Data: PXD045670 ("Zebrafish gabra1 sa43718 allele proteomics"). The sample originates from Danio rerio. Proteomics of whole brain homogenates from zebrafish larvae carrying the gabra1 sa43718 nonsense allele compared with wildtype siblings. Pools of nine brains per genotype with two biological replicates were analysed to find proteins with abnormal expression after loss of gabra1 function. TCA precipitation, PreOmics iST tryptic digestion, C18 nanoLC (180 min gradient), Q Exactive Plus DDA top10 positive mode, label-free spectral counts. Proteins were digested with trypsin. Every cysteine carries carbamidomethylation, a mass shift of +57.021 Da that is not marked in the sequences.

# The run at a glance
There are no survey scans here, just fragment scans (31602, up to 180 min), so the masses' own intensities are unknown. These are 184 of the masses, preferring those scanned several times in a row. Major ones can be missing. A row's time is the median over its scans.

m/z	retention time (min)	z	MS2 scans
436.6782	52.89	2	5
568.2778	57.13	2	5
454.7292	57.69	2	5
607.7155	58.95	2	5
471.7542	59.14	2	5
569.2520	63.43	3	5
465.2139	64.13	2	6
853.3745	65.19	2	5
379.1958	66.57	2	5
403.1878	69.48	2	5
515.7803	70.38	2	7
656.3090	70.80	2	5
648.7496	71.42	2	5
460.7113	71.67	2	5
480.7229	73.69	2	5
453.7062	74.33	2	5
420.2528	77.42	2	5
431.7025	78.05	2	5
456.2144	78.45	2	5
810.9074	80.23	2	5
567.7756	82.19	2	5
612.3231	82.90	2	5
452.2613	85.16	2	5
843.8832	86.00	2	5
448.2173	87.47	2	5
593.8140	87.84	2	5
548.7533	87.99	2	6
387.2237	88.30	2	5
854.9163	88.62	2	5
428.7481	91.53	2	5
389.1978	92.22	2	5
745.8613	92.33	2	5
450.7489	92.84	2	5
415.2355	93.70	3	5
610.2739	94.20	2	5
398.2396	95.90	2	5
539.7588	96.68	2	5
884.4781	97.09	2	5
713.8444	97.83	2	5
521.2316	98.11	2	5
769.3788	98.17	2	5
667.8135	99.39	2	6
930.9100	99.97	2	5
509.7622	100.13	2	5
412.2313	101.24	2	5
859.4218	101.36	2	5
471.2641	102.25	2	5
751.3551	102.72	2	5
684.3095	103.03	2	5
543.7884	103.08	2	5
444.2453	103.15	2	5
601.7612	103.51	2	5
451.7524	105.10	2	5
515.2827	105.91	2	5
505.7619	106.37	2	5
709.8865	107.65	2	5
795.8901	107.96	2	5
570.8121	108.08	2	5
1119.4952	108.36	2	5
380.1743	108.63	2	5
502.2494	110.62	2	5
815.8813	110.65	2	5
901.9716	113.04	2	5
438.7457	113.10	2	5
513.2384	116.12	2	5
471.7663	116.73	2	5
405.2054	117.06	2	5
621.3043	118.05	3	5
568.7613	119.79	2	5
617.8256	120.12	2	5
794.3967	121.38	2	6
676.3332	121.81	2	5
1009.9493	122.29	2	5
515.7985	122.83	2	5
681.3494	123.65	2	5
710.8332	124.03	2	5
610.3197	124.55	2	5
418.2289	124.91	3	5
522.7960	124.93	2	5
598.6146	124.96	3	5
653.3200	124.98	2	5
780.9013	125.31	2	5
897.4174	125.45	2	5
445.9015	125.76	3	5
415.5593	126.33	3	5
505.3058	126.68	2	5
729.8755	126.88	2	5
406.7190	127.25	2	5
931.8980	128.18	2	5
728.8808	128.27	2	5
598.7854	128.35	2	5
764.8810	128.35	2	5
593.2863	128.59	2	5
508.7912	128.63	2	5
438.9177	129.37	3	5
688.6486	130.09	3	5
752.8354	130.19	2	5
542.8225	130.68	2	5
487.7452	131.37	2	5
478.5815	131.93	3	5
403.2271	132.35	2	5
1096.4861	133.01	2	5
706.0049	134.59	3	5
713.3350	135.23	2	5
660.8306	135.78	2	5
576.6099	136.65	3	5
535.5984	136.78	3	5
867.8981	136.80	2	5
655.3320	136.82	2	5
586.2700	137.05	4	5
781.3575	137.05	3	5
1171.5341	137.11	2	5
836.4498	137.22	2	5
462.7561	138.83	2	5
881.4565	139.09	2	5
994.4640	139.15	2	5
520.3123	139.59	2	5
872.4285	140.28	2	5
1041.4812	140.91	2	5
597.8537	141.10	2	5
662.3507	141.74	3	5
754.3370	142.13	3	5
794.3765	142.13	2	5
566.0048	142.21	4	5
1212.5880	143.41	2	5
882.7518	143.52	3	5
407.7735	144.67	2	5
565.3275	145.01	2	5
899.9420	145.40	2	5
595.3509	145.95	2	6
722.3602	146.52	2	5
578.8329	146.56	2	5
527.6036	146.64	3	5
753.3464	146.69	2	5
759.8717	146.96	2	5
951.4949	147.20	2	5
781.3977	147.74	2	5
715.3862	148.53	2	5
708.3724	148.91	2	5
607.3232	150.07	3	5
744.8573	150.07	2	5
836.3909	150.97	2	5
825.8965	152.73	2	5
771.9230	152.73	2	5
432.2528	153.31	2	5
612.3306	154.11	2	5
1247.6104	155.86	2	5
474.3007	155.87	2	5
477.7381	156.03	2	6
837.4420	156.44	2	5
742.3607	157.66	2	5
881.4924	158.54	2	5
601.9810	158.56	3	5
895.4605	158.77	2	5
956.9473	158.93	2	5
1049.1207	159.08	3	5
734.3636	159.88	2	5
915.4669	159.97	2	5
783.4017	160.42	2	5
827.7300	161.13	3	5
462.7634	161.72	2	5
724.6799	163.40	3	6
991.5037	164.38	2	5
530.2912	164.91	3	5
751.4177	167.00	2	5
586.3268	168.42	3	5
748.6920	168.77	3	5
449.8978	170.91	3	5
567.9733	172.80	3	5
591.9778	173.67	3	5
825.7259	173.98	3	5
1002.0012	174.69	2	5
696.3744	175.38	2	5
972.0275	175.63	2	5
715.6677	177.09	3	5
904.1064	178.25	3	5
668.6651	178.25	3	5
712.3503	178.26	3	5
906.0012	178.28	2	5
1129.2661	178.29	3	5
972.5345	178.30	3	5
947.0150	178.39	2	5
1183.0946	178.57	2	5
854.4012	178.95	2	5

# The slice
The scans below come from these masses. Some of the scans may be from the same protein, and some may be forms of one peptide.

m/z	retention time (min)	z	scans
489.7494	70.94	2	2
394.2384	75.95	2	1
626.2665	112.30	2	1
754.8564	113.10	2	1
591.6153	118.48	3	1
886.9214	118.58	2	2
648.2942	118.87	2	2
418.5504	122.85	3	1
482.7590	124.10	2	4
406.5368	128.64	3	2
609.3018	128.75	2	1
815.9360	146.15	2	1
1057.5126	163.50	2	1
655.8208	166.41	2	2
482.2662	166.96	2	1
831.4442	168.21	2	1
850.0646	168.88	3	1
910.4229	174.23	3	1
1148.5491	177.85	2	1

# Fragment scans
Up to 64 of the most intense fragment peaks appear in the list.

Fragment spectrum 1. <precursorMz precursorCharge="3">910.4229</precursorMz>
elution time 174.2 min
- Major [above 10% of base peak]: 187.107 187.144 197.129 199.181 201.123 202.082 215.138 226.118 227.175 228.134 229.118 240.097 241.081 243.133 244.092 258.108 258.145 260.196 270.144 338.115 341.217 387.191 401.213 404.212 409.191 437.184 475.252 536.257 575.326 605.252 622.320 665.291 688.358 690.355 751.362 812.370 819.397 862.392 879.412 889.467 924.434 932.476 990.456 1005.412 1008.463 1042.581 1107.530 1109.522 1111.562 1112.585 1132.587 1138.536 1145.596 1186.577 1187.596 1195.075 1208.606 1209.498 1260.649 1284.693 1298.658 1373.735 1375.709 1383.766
Rank 1: LLEEM(ox)DEEFGVSNLVEQEFAQEK
Assignment confidence: 90%
Also possible: nothing close
Fragment annotation:
- 404.212: y3+
- 475.252: y4+
- 622.320: y5+
- 751.362: y6+
- 879.412: y7+
- 1008.463: y8+
- 1107.530: y9+
- 227.175: b2+
- 1005.412: b8+
- 1209.498: b10+
- 258.145: y2-H2O+
- 387.191: y3-NH3+
- 862.392: y7-NH3+
- 990.456: y8-H2O+
- 812.370: b7-CH4SO+
- 199.181: a2+

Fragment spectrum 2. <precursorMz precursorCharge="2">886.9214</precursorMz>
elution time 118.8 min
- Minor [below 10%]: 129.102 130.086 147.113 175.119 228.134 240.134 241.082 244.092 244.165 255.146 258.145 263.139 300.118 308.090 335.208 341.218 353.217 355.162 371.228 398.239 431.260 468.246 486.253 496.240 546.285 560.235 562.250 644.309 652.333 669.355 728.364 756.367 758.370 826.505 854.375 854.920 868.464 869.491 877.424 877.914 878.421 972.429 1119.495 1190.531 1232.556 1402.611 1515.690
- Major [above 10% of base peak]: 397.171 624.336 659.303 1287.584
Rank 1: EKLDPAFEDNSEPGPK
Assignment confidence: 98%
Also possible: nothing close
Fragment annotation:
- 147.113: y1+
- 244.165: y2+
- 398.239: y4+
- 728.364: y7+
- 972.429: y9+
- 1119.495: y10+
- 1190.531: y11+
- 1287.584: y12+
- 1402.611: y13+
- 1515.690: y14+
- 258.145: b2+
- 371.228: b3+
- 486.253: b4+
- 129.102: y1-H2O+
- 130.086: y1-NH3+
- 240.134: b2-H2O+
- 353.217: b3-H2O+
- 468.246: b4-H2O+
- 877.914: precursor-H2O++
- 560.235: int. PAFED
- 878.421: precursor-H2O++ 13C

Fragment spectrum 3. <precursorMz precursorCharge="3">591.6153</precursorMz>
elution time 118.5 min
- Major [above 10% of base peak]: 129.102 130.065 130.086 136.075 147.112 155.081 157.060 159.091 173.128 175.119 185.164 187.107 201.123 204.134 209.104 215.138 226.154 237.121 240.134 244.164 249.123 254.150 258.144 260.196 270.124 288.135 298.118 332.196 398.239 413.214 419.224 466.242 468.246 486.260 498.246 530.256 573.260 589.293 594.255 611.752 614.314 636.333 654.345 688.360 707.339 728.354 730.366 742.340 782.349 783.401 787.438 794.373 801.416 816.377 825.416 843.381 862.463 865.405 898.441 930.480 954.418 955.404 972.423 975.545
The same neutral mass as scan 2, in a different charge state and at about the same time. Shared peaks include scan 2's b2+, b4+, y1+, y2+, y4+, y7+ and y9+.
Rank 1: EKLDPAFEDNSEPGPK
Assignment confidence: 99%
Also possible: nothing close
Fragment annotation:
- 147.112: y1+
- 244.164: y2+
- 398.239: y4+
- 614.314: y6+
- 728.354: y7+
- 843.381: y8+
- 972.423: y9+
- 258.144: b2+
- 486.260: b4+
- 654.345: b6+
- 801.416: b7+
- 129.102: y1-H2O+
- 130.086: y1-NH3+
- 226.154: y2-H2O+
- 954.418: y9-H2O+
- 955.404: y9-NH3+
- 240.134: b2-H2O+
- 468.246: b4-H2O+
- 636.333: b6-H2O+
- 783.401: b7-H2O+

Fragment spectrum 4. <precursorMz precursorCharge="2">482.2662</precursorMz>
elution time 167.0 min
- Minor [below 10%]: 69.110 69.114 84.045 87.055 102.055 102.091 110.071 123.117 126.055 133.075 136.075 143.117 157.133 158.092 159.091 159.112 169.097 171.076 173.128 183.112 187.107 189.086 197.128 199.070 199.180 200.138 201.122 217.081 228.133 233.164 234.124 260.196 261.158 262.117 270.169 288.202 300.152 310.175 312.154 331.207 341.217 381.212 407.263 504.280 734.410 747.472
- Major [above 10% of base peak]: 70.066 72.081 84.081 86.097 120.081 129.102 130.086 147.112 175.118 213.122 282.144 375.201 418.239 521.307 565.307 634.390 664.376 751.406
Rank 1: (ac)-AVSVFSGVR
Assignment confidence: 99%
Also possible: nothing close
Fragment annotation:
- 175.118: y1+
- 331.207: y3+
- 418.239: y4+
- 565.307: y5+
- 664.376: y6+
- 751.406: y7+
- 213.122: b2+
- 300.152: b3+
- 158.092: y1-NH3+
- 282.144: b3-H2O+
- 381.212: b4-H2O+
- 72.081: imm. V
- 120.081: imm. F
Likely co-fragmented peptide: ESLLNFIK (2+), giving y1+ 147.112, b2+ 217.081, y2+ 260.196, y3+ 407.263, y4+ 521.307, y5+ 634.390, y6+ 747.472

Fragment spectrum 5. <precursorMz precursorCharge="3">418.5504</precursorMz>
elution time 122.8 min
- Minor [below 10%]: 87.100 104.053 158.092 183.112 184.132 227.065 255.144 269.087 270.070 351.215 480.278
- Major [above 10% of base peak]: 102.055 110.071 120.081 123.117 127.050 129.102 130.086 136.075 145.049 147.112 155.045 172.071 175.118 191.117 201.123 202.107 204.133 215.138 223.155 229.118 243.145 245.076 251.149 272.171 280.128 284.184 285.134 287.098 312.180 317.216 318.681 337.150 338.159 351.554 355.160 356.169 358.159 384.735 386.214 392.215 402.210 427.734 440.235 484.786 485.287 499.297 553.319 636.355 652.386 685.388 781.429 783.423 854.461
Rank 1: GNDIAFHINPR
Assignment confidence: 99%
Also possible: nothing close
Fragment annotation:
- 175.118: y1+
- 272.171: y2+
- 386.214: y3+
- 499.297: y4+
- 636.355: y5+
- 318.681: y5++
- 783.423: y6+
- 392.215: y6++
- 854.461: y7+
- 427.734: y7++
- 172.071: b2+
- 287.098: b3+
- 158.092: y1-NH3+
- 255.144: y2-NH3+
- 155.045: b2-NH3+
- 269.087: b3-H2O+
- 270.070: b3-NH3+
- 356.169: int. AFH
- 110.071: imm. H
- 120.081: imm. F
Likely co-fragmented peptide: LEDLEVIQHR (3+), giving y2+ 312.180, b3+ 358.159, y3+ 440.235, y4+ 553.319, y5+ 652.386, y6+ 781.429

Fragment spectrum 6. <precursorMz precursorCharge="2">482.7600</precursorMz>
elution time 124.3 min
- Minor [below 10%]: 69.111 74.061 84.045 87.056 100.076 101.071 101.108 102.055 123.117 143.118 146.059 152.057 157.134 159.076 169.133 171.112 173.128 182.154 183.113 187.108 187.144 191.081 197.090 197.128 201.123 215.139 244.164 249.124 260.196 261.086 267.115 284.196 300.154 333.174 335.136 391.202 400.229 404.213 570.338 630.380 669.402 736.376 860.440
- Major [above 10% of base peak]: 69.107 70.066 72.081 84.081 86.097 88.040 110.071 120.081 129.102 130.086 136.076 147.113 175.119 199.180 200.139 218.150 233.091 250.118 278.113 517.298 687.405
Rank 1: NYGILADAK
Assignment confidence: 99%
Also possible: nothing close
Fragment annotation:
- 147.113: y1+
- 218.150: y2+
- 333.174: y3+
- 404.213: y4+
- 517.298: y5+
- 630.380: y6+
- 687.405: y7+
- 278.113: b2+
- 335.136: b3+
- 129.102: y1-H2O+
- 130.086: y1-NH3+
- 200.139: y2-H2O+
- 201.123: y2-NH3+
- 261.086: b2-NH3+
- 87.056: a1+
- 250.118: a2+
- 143.118: int. GI-CO
- 171.112: int. GI
- 284.196: int. GIL
- 300.154: int. LAD
- 84.081: imm. K-NH3
- 86.097: imm. L/I
- 88.040: imm. D
- 101.108: imm. K
- 136.076: imm. Y

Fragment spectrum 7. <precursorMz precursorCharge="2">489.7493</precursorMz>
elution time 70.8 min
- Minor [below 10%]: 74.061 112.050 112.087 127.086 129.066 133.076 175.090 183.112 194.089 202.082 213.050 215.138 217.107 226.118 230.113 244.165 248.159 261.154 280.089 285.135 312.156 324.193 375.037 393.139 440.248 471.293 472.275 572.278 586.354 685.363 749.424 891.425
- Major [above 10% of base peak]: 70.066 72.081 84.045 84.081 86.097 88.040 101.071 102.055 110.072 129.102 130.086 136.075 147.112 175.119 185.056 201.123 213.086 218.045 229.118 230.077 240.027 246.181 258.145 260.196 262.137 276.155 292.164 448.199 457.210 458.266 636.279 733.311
Rank 1: DNYKPDVK
Assignment confidence: 99%
Also possible: nothing close
Fragment annotation:
- 147.112: y1+
- 246.181: y2+
- 586.354: y5+
- 749.424: y6+
- 230.077: b2+
- 393.139: b3+
- 733.311: b6+
- 129.102: y1-H2O+
- 130.086: y1-NH3+
- 440.248: y4-H2O+
- 213.050: b2-NH3+
- 88.040: a1+
- 202.082: a2+
- 312.156: int. PDV
- 70.066: imm. P
- 72.081: imm. V
- 84.081: imm. K-NH3
- 136.075: imm. Y

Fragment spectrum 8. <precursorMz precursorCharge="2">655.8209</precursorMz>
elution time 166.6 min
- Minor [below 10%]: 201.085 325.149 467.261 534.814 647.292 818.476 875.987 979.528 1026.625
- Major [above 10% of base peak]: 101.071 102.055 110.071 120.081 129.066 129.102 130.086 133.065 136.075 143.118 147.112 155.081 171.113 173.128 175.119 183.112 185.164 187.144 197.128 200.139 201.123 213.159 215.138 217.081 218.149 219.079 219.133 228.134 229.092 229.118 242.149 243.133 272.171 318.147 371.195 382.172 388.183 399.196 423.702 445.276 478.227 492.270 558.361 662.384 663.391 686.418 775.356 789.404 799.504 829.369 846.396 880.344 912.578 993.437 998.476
Rank 1: IGAEEFQAM(ox)VLS
Assignment confidence: 99%
Also possible: nothing close
Fragment annotation:
- 219.133: y2+
- 171.113: b2+
- 242.149: b3+
- 371.195: b4+
- 647.292: b6+
- 775.356: b7+
- 846.396: b8+
- 993.437: b9+
- 201.123: y2-H2O+
- 829.369: b8-NH3+
- 143.118: a2+
- 318.147: int. AM(ox)V
- 101.071: imm. Q
- 102.055: imm. E
- 120.081: imm. F

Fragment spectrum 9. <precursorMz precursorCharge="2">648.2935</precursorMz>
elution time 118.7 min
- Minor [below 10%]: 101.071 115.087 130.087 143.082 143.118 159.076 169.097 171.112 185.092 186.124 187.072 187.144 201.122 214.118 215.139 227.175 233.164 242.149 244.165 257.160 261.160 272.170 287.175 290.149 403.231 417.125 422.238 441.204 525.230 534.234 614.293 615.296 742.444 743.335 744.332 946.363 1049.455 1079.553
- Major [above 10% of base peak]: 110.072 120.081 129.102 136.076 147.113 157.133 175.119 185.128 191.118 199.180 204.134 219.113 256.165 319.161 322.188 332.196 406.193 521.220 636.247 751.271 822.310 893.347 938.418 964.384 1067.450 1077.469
Rank 1: AFLAAADDDSDGK
Assignment confidence: 99%
Also possible: nothing close
Fragment annotation:
- 147.113: y1+
- 204.134: y2+
- 319.161: y3+
- 406.193: y4+
- 521.220: y5+
- 636.247: y6+
- 751.271: y7+
- 822.310: y8+
- 893.347: y9+
- 964.384: y10+
- 1077.469: y11+
- 219.113: b2+
- 332.196: b3+
- 403.231: b4+
- 129.102: y1-H2O+
- 130.087: y1-NH3+
- 186.124: y2-H2O+
- 191.118: a2+
- 115.087: int. AA-CO
- 143.082: int. AA
- 157.133: int. LA-CO
- 159.076: int. AD-CO
- 185.128: int. LA
- 187.072: int. AD
- 214.118: int. AAA
- 233.164: int. FL-CO
- 256.165: int. LAA
- 261.160: int. FL
- 417.125: int. ADDD
- 120.081: imm. F

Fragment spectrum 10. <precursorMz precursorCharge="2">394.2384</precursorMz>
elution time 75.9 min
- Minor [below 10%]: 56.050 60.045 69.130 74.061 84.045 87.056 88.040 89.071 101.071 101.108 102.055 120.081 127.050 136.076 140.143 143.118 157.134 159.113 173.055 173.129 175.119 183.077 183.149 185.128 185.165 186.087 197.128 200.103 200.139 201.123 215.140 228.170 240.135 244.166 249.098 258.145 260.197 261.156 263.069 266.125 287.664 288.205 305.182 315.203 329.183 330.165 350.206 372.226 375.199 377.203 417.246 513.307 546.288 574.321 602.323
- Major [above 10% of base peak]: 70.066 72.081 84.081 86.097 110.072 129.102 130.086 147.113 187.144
Rank 1: KVSTPAGK
Assignment confidence: 60%
Also possible: nothing close
Fragment annotation:
- 147.113: y1+
- 372.226: y4+
- 228.170: b2+
- 315.203: b3+
- 513.307: b5+
- 129.102: y1-H2O+
- 130.086: y1-NH3+
- 258.145: y3-NH3+
- 101.108: a1+
- 60.045: imm. S
- 70.066: imm. P
- 72.081: imm. V
- 74.061: imm. T
- 84.081: imm. K-NH3

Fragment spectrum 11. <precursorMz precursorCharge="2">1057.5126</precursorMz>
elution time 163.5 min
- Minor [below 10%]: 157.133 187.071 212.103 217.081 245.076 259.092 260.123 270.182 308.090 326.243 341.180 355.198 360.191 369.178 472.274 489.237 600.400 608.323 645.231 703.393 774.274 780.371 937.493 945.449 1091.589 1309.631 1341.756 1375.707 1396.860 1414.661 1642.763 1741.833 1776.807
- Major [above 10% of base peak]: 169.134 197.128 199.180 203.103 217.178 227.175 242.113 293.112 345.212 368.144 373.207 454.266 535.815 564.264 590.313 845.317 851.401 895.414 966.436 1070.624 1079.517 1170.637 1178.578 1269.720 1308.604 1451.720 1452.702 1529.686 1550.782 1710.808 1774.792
Rank 1: AADEEEEAVPGDVVIENISK
Assignment confidence: 90%
Also possible: nothing close
Fragment annotation:
- 590.313: y5+
- 703.393: y6+
- 1170.637: y11+
- 1269.720: y12+
- 645.231: b6+
- 774.274: b7+
- 845.317: b8+

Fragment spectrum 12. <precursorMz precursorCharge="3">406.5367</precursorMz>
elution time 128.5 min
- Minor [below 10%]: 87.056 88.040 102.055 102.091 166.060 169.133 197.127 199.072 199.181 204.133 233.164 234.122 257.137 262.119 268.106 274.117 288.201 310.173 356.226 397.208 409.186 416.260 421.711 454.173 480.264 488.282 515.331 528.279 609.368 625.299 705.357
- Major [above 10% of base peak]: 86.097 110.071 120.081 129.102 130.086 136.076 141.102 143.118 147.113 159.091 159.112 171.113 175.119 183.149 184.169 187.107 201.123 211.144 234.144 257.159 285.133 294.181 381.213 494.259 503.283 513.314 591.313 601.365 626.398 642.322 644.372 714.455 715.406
Rank 1: DLFHNPPSYK
Assignment confidence: 99%
Also possible: nothing close
Fragment annotation:
- 147.113: y1+
- 310.173: y2+
- 397.208: y3+
- 494.259: y4+
- 591.313: y5+
- 705.357: y6+
- 421.711: y7++
- 129.102: y1-H2O+
- 130.086: y1-NH3+
- 88.040: a1+
- 201.123: a2+
- 86.097: imm. L/I
- 87.056: imm. N
- 110.071: imm. H
- 120.081: imm. F
- 136.076: imm. Y

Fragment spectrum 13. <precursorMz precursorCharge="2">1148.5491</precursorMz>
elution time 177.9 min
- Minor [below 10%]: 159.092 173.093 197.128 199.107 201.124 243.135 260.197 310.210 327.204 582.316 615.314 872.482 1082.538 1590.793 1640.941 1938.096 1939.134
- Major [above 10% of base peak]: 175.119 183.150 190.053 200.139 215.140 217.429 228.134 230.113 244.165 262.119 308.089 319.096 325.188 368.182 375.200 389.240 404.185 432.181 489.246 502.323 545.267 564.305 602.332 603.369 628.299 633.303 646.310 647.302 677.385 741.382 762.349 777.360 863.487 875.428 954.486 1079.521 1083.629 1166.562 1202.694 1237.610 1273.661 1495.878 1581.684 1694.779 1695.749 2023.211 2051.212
Rank 1: NIFNILDNDASGFIEEDELK
Assignment confidence: 99%
Also possible: nothing close
Fragment annotation:
- 260.197: y2+
- 389.240: y3+
- 633.303: y5+
- 762.349: y6+
- 875.428: y7+
- 1079.521: y9+
- 1166.562: y10+
- 1237.610: y11+
- 1581.684: y14+
- 1694.779: y15+
- 228.134: b2+
- 375.200: b3+
- 489.246: b4+
- 602.332: b5+
- 1082.538: y19-H2O++
- 200.139: a2+

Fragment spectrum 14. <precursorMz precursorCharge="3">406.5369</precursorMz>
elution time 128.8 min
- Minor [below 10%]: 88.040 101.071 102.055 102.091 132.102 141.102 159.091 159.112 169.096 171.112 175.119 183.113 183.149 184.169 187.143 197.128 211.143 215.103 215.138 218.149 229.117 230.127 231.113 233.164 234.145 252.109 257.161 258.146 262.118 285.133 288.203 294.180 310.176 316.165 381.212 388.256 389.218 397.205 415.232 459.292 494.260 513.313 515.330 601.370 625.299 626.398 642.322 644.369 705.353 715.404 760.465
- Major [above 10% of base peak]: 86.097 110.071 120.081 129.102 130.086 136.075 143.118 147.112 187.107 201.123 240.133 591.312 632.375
Same precursor as scan 12 and at about the same time. The peaks in common include scan 12's y1+, y2+, y3+, y4+, y5+ and y6+.
Rank 1: DLFHNPPSYK
Assignment confidence: 99%
Also possible: nothing close
Fragment annotation:
- 147.112: y1+
- 310.176: y2+
- 397.205: y3+
- 494.260: y4+
- 591.312: y5+
- 705.353: y6+
- 229.117: b2+
- 129.102: y1-H2O+
- 130.086: y1-NH3+
- 88.040: a1+
- 201.123: a2+
- 252.109: int. HN
- 285.133: int. FH
- 86.097: imm. L/I
- 110.071: imm. H
- 120.081: imm. F
- 136.075: imm. Y

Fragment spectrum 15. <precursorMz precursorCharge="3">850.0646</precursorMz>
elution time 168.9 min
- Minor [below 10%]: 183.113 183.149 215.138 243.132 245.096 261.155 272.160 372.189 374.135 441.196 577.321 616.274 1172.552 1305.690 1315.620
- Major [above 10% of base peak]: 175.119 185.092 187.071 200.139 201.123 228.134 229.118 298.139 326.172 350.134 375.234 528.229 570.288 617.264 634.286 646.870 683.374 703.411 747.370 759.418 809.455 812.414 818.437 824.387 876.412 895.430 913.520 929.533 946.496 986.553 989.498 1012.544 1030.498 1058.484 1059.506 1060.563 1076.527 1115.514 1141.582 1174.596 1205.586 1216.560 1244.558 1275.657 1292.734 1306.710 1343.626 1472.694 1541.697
Rank 1: IREYFDAYGEVESIELPM(ox)ENK
Assignment confidence: 90%
Also possible: nothing close
Fragment annotation:
- 261.155: y2+
- 634.286: y5+
- 747.370: y6+
- 876.412: y7+
- 989.498: y8+
- 1076.527: y9+
- 824.387: b6+
- 895.430: b7+
- 1058.484: b8+
- 1115.514: b9+
- 1244.558: b10+
- 1343.626: b11+
- 372.189: y3-H2O+
- 570.288: y5-CH4SO+
- 616.274: y5-H2O+
- 617.264: y5-NH3+
- 683.374: y6-CH4SO+
- 812.414: y7-CH4SO+
- 1059.506: y9-NH3+
- 1541.697: b13-H2O+
- 1030.498: a8+
- 1216.560: a10+
- 183.113: int. SI-H2O
- 187.071: int. DA
- 201.123: int. SI
- 215.138: int. IE-CO
- 229.118: int. EV
- 243.132: int. IE
- 245.096: int. PM(ox)
- 350.134: int. DAY
- 374.135: int. PM(ox)E

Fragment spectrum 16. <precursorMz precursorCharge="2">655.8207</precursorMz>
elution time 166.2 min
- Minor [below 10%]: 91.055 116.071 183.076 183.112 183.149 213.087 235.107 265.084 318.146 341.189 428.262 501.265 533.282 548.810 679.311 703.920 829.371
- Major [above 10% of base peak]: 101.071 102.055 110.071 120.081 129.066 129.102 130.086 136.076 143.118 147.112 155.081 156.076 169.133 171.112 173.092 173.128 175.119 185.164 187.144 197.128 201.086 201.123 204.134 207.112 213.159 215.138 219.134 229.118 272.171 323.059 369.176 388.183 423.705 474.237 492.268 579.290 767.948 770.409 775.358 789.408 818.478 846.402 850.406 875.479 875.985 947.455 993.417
The same precursor as scan 8 and at about the same time. Shared peaks include that scan's b2+, b7+, b8+, b9+ and y2+.
Rank 1: IGAEEFQAM(ox)VLS
Assignment confidence: 90%
Also possible: nothing close
Fragment annotation:
- 219.134: y2+
- 171.112: b2+
- 775.358: b7+
- 846.402: b8+
- 993.417: b9+
- 201.123: y2-H2O+
- 829.371: b8-NH3+
- 143.118: a2+
- 318.146: int. AM(ox)V
- 101.071: imm. Q
- 102.055: imm. E
- 120.081: imm. F

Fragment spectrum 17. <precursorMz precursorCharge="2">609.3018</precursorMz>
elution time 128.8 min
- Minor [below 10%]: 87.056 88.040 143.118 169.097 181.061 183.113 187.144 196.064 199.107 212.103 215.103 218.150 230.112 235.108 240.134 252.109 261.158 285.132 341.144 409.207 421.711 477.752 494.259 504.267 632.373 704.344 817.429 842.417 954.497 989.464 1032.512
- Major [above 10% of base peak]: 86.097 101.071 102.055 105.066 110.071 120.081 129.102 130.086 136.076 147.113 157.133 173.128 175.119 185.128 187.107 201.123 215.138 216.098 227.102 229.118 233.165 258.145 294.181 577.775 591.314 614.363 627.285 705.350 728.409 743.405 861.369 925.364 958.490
Same neutral mass as scan 14, at another charge and at about the same time. Shared peaks include scan 14's b2+, y1+, y4+, y5+ and y6+.
Rank 1: DLFHNPPSYK
Assignment confidence: 99%
Also possible: nothing close
Fragment annotation:
- 147.113: y1+
- 494.259: y4+
- 591.314: y5+
- 705.350: y6+
- 842.417: y7+
- 421.711: y7++
- 229.118: b2+
- 627.285: b5+
- 129.102: y1-H2O+
- 130.086: y1-NH3+
- 88.040: a1+
- 201.123: a2+
- 212.103: int. NP
- 233.165: int. LF-CO
- 252.109: int. HN
- 261.158: int. LF
- 285.132: int. FH
- 86.097: imm. L/I
- 87.056: imm. N
- 110.071: imm. H
- 120.081: imm. F
- 136.076: imm. Y

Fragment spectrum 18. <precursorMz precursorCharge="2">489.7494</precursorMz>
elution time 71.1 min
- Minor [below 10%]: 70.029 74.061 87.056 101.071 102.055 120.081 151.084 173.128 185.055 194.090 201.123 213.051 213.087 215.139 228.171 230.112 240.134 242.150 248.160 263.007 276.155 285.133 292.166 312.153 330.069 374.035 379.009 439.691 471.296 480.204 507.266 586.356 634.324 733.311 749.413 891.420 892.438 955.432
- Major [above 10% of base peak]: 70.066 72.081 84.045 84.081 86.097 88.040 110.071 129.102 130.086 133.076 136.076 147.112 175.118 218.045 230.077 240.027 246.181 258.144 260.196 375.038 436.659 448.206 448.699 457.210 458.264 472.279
Same precursor as scan 7 and at about the same time. Recurring here: that scan's b2+, b6+, y1+, y2+, y5+ and y6+.
Rank 1: DNYKPDVK
Assignment confidence: 99%
Also possible: nothing close
Fragment annotation:
- 147.112: y1+
- 246.181: y2+
- 458.264: y4+
- 586.356: y5+
- 749.413: y6+
- 230.077: b2+
- 733.311: b6+
- 129.102: y1-H2O+
- 130.086: y1-NH3+
- 228.171: y2-H2O+
- 213.051: b2-NH3+
- 88.040: a1+
- 312.153: int. PDV
- 70.066: imm. P
- 72.081: imm. V
- 84.081: imm. K-NH3
- 87.056: imm. N
- 136.076: imm. Y

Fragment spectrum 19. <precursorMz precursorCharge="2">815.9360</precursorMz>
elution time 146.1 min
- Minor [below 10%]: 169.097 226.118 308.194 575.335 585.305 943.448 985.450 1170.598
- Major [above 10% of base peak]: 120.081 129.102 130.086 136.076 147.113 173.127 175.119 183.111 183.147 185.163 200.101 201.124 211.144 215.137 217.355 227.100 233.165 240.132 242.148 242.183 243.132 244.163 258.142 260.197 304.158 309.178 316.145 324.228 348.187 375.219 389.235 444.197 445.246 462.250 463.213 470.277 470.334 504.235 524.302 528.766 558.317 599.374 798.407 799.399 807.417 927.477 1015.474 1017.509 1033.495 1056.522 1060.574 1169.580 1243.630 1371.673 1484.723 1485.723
Rank 1: AQLRDTELELSDLK
Assignment confidence: 99%
Also possible: nothing close
Fragment annotation:
- 147.113: y1+
- 260.197: y2+
- 375.219: y3+
- 462.250: y4+
- 575.335: y5+
- 200.101: b2+
- 927.477: b8+
- 1056.522: b9+
- 528.766: b9++
- 585.305: b10++
- 1371.673: b12+
- 1484.723: b13+
- 129.102: y1-H2O+
- 130.086: y1-NH3+
- 242.183: y2-H2O+
- 558.317: y5-NH3+
- 807.417: precursor-NH3++
- 316.145: int. LSD
- 1485.723: b13+ 13C

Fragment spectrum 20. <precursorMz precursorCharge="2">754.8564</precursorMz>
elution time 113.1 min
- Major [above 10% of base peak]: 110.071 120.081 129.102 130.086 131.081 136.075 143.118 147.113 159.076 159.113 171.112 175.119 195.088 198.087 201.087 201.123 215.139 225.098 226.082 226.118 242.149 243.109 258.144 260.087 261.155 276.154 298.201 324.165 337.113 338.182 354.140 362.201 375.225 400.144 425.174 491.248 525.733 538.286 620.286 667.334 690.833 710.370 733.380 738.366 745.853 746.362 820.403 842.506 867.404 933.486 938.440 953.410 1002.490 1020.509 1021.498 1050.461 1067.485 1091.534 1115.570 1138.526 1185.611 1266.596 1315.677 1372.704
Rank 1: SASGDASLSIEETNK
Assignment confidence: 99%
Also possible: nothing close
Fragment annotation:
- 147.113: y1+
- 261.155: y2+
- 362.201: y3+
- 491.248: y4+
- 620.286: y5+
- 733.380: y6+
- 820.403: y7+
- 933.486: y8+
- 1020.509: y9+
- 159.076: b2+
- 129.102: y1-H2O+
- 130.086: y1-NH3+
- 400.144: b5-H2O+
- 131.081: a2+
- 745.853: precursor-H2O++
- 260.087: int. SGD
Likely co-fragmented peptide: QNQAEAEAEYVEK (2+), giving b2+ 243.109, y2+ 276.154, y3+ 375.225, y4+ 538.286, y6+ 738.366, y7+ 867.404, y8+ 938.440, y9+ 1067.485, y10+ 1138.526

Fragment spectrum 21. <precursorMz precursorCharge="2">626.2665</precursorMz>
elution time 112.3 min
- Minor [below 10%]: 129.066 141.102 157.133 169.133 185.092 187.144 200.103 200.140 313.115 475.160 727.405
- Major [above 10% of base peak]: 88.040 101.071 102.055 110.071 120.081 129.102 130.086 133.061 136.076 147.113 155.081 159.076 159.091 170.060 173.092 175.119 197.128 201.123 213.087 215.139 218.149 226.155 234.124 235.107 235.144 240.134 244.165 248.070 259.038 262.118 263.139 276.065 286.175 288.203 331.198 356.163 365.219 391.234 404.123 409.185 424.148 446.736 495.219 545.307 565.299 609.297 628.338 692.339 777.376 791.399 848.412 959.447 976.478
Rank 1: DCQAPDSFSPK
Assignment confidence: 99%
Also possible: nothing close
Fragment annotation:
- 147.113: y1+
- 244.165: y2+
- 331.198: y3+
- 565.299: y5+
- 777.376: y7+
- 848.412: y8+
- 976.478: y9+
- 276.065: b2+
- 404.123: b3+
- 475.160: b4+
- 129.102: y1-H2O+
- 130.086: y1-NH3+
- 226.155: y2-H2O+
- 959.447: y9-NH3+
- 88.040: a1+
- 248.070: a2+
- 101.071: imm. Q
- 120.081: imm. F

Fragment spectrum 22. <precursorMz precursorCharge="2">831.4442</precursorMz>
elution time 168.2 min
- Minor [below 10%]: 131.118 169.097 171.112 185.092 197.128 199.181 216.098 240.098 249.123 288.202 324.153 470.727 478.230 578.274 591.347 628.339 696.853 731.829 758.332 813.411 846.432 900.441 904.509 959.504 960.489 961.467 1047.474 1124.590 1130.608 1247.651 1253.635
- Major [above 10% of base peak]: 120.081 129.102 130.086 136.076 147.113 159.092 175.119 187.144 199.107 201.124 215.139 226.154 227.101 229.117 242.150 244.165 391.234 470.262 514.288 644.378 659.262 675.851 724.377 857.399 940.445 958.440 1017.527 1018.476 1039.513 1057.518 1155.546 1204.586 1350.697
Rank 1: ITPPEGYDVVTVFPK
Assignment confidence: 99%
Also possible: nothing close
Fragment annotation:
- 147.113: y1+
- 244.165: y2+
- 391.234: y3+
- 591.347: y5+
- 904.509: y8+
- 1124.590: y10+
- 1253.635: y11+
- 1350.697: y12+
- 675.851: y12++
- 724.377: y13++
- 215.139: b2+
- 129.102: y1-H2O+
- 130.086: y1-NH3+
- 226.154: y2-H2O+
- 197.128: b2-H2O+
- 187.144: a2+
- 171.112: int. TP-CO
- 199.107: int. TP
- 201.124: int. VT
- 227.101: int. PE
- 324.153: int. PPE
- 659.262: int. PPEGYD
- 120.081: imm. F
- 136.076: imm. Y

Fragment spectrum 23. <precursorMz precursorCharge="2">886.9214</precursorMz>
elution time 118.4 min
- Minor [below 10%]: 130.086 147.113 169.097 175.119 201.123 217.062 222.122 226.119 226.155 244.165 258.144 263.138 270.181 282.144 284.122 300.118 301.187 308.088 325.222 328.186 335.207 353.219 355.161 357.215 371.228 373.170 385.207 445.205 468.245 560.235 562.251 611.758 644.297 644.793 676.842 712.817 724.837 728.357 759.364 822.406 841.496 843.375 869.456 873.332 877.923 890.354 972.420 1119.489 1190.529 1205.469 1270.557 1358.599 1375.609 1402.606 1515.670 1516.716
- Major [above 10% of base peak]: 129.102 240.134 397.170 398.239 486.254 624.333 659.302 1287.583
The same precursor as scan 2 and at about the same time. Shared peaks include scan 2's y2+, y4+, y7+, y9+, y10+, y11+, y12+ and y13+.
Rank 1: EKLDPAFEDNSEPGPK
Assignment confidence: 99%
Also possible: nothing close
Fragment annotation:
- 147.113: y1+
- 244.165: y2+
- 301.187: y3+
- 398.239: y4+
- 728.357: y7+
- 843.375: y8+
- 972.420: y9+
- 1119.489: y10+
- 1190.529: y11+
- 1287.583: y12+
- 644.297: y12++
- 1402.606: y13+
- 822.406: y15++
- 258.144: b2+
- 371.228: b3+
- 486.254: b4+
- 1375.609: b12+
- 129.102: y1-H2O+
- 130.086: y1-NH3+
- 226.155: y2-H2O+
- 1270.557: y12-NH3+
- 240.134: b2-H2O+
- 353.219: b3-H2O+
- 468.245: b4-H2O+
- 877.923: precursor-H2O++
- 169.097: int. PA
- 284.122: int. DPA
- 357.215: int. KLD
- 445.205: int. PAFE
- 560.235: int. PAFED
- 644.793: y12++ 13C

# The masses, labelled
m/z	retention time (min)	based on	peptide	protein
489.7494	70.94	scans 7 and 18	DNYKPDVK	sart1
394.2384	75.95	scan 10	KVSTPAGK (uncertain)	ppp1r12a, if the peptide is right
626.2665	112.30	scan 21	DCQAPDSFSPK	pvalb8
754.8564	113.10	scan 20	SASGDASLSIEETNK	sart1
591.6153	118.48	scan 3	EKLDPAFEDNSEPGPK	sart1
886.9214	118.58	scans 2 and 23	EKLDPAFEDNSEPGPK	sart1
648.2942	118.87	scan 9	AFLAAADDDSDGK	pvalb8
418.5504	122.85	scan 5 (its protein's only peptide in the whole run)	GNDIAFHINPR	lgals3b (rests on one peptide)
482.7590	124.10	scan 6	NYGILADAK	api5
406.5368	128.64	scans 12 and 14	DLFHNPPSYK	api5
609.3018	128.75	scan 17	DLFHNPPSYK	api5
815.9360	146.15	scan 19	AQLRDTELELSDLK	ppp1r12a
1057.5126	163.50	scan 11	AADEEEEAVPGDVVIENISK	sart1
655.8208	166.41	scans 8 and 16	IGAEEFQAM(ox)VLS	pvalb8
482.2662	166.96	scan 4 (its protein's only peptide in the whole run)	(ac)-AVSVFSGVR	carm1 (rests on one peptide)
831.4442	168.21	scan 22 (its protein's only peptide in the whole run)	ITPPEGYDVVTVFPK	pdlim1 (rests on one peptide)
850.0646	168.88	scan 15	IREYFDAYGEVESIELPM(ox)ENK	hnrnpd
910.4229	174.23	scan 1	LLEEM(ox)DEEFGVSNLVEQEFAQEK	sart1
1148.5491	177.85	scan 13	NIFNILDNDASGFIEEDELK	pvalb8

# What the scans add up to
- Scans 1, 2, 3, 7, 11, 18, 20 and 23: 5 peptides of Spliceosome-associated factor 1, recruiter of U4/U6.U5 tri-snRNP (sart1, Q6DG11). These scans cover residues 75-105, 203-225, 422-441 and 679-686 of its 777 residues.
- Scans 6, 12, 14 and 17: 2 peptides of Apoptosis inhibitor 5 (api5, R4GDP5). These scans cover residues 11-19 and 427-436 of its 529 residues.
- Scans 8, 9, 13, 16 and 21: 4 peptides of Parvalbumin (pvalb8, Q5U3P2). These scans cover residues 18-28, 46-65 and 85-109 of its 109 residues.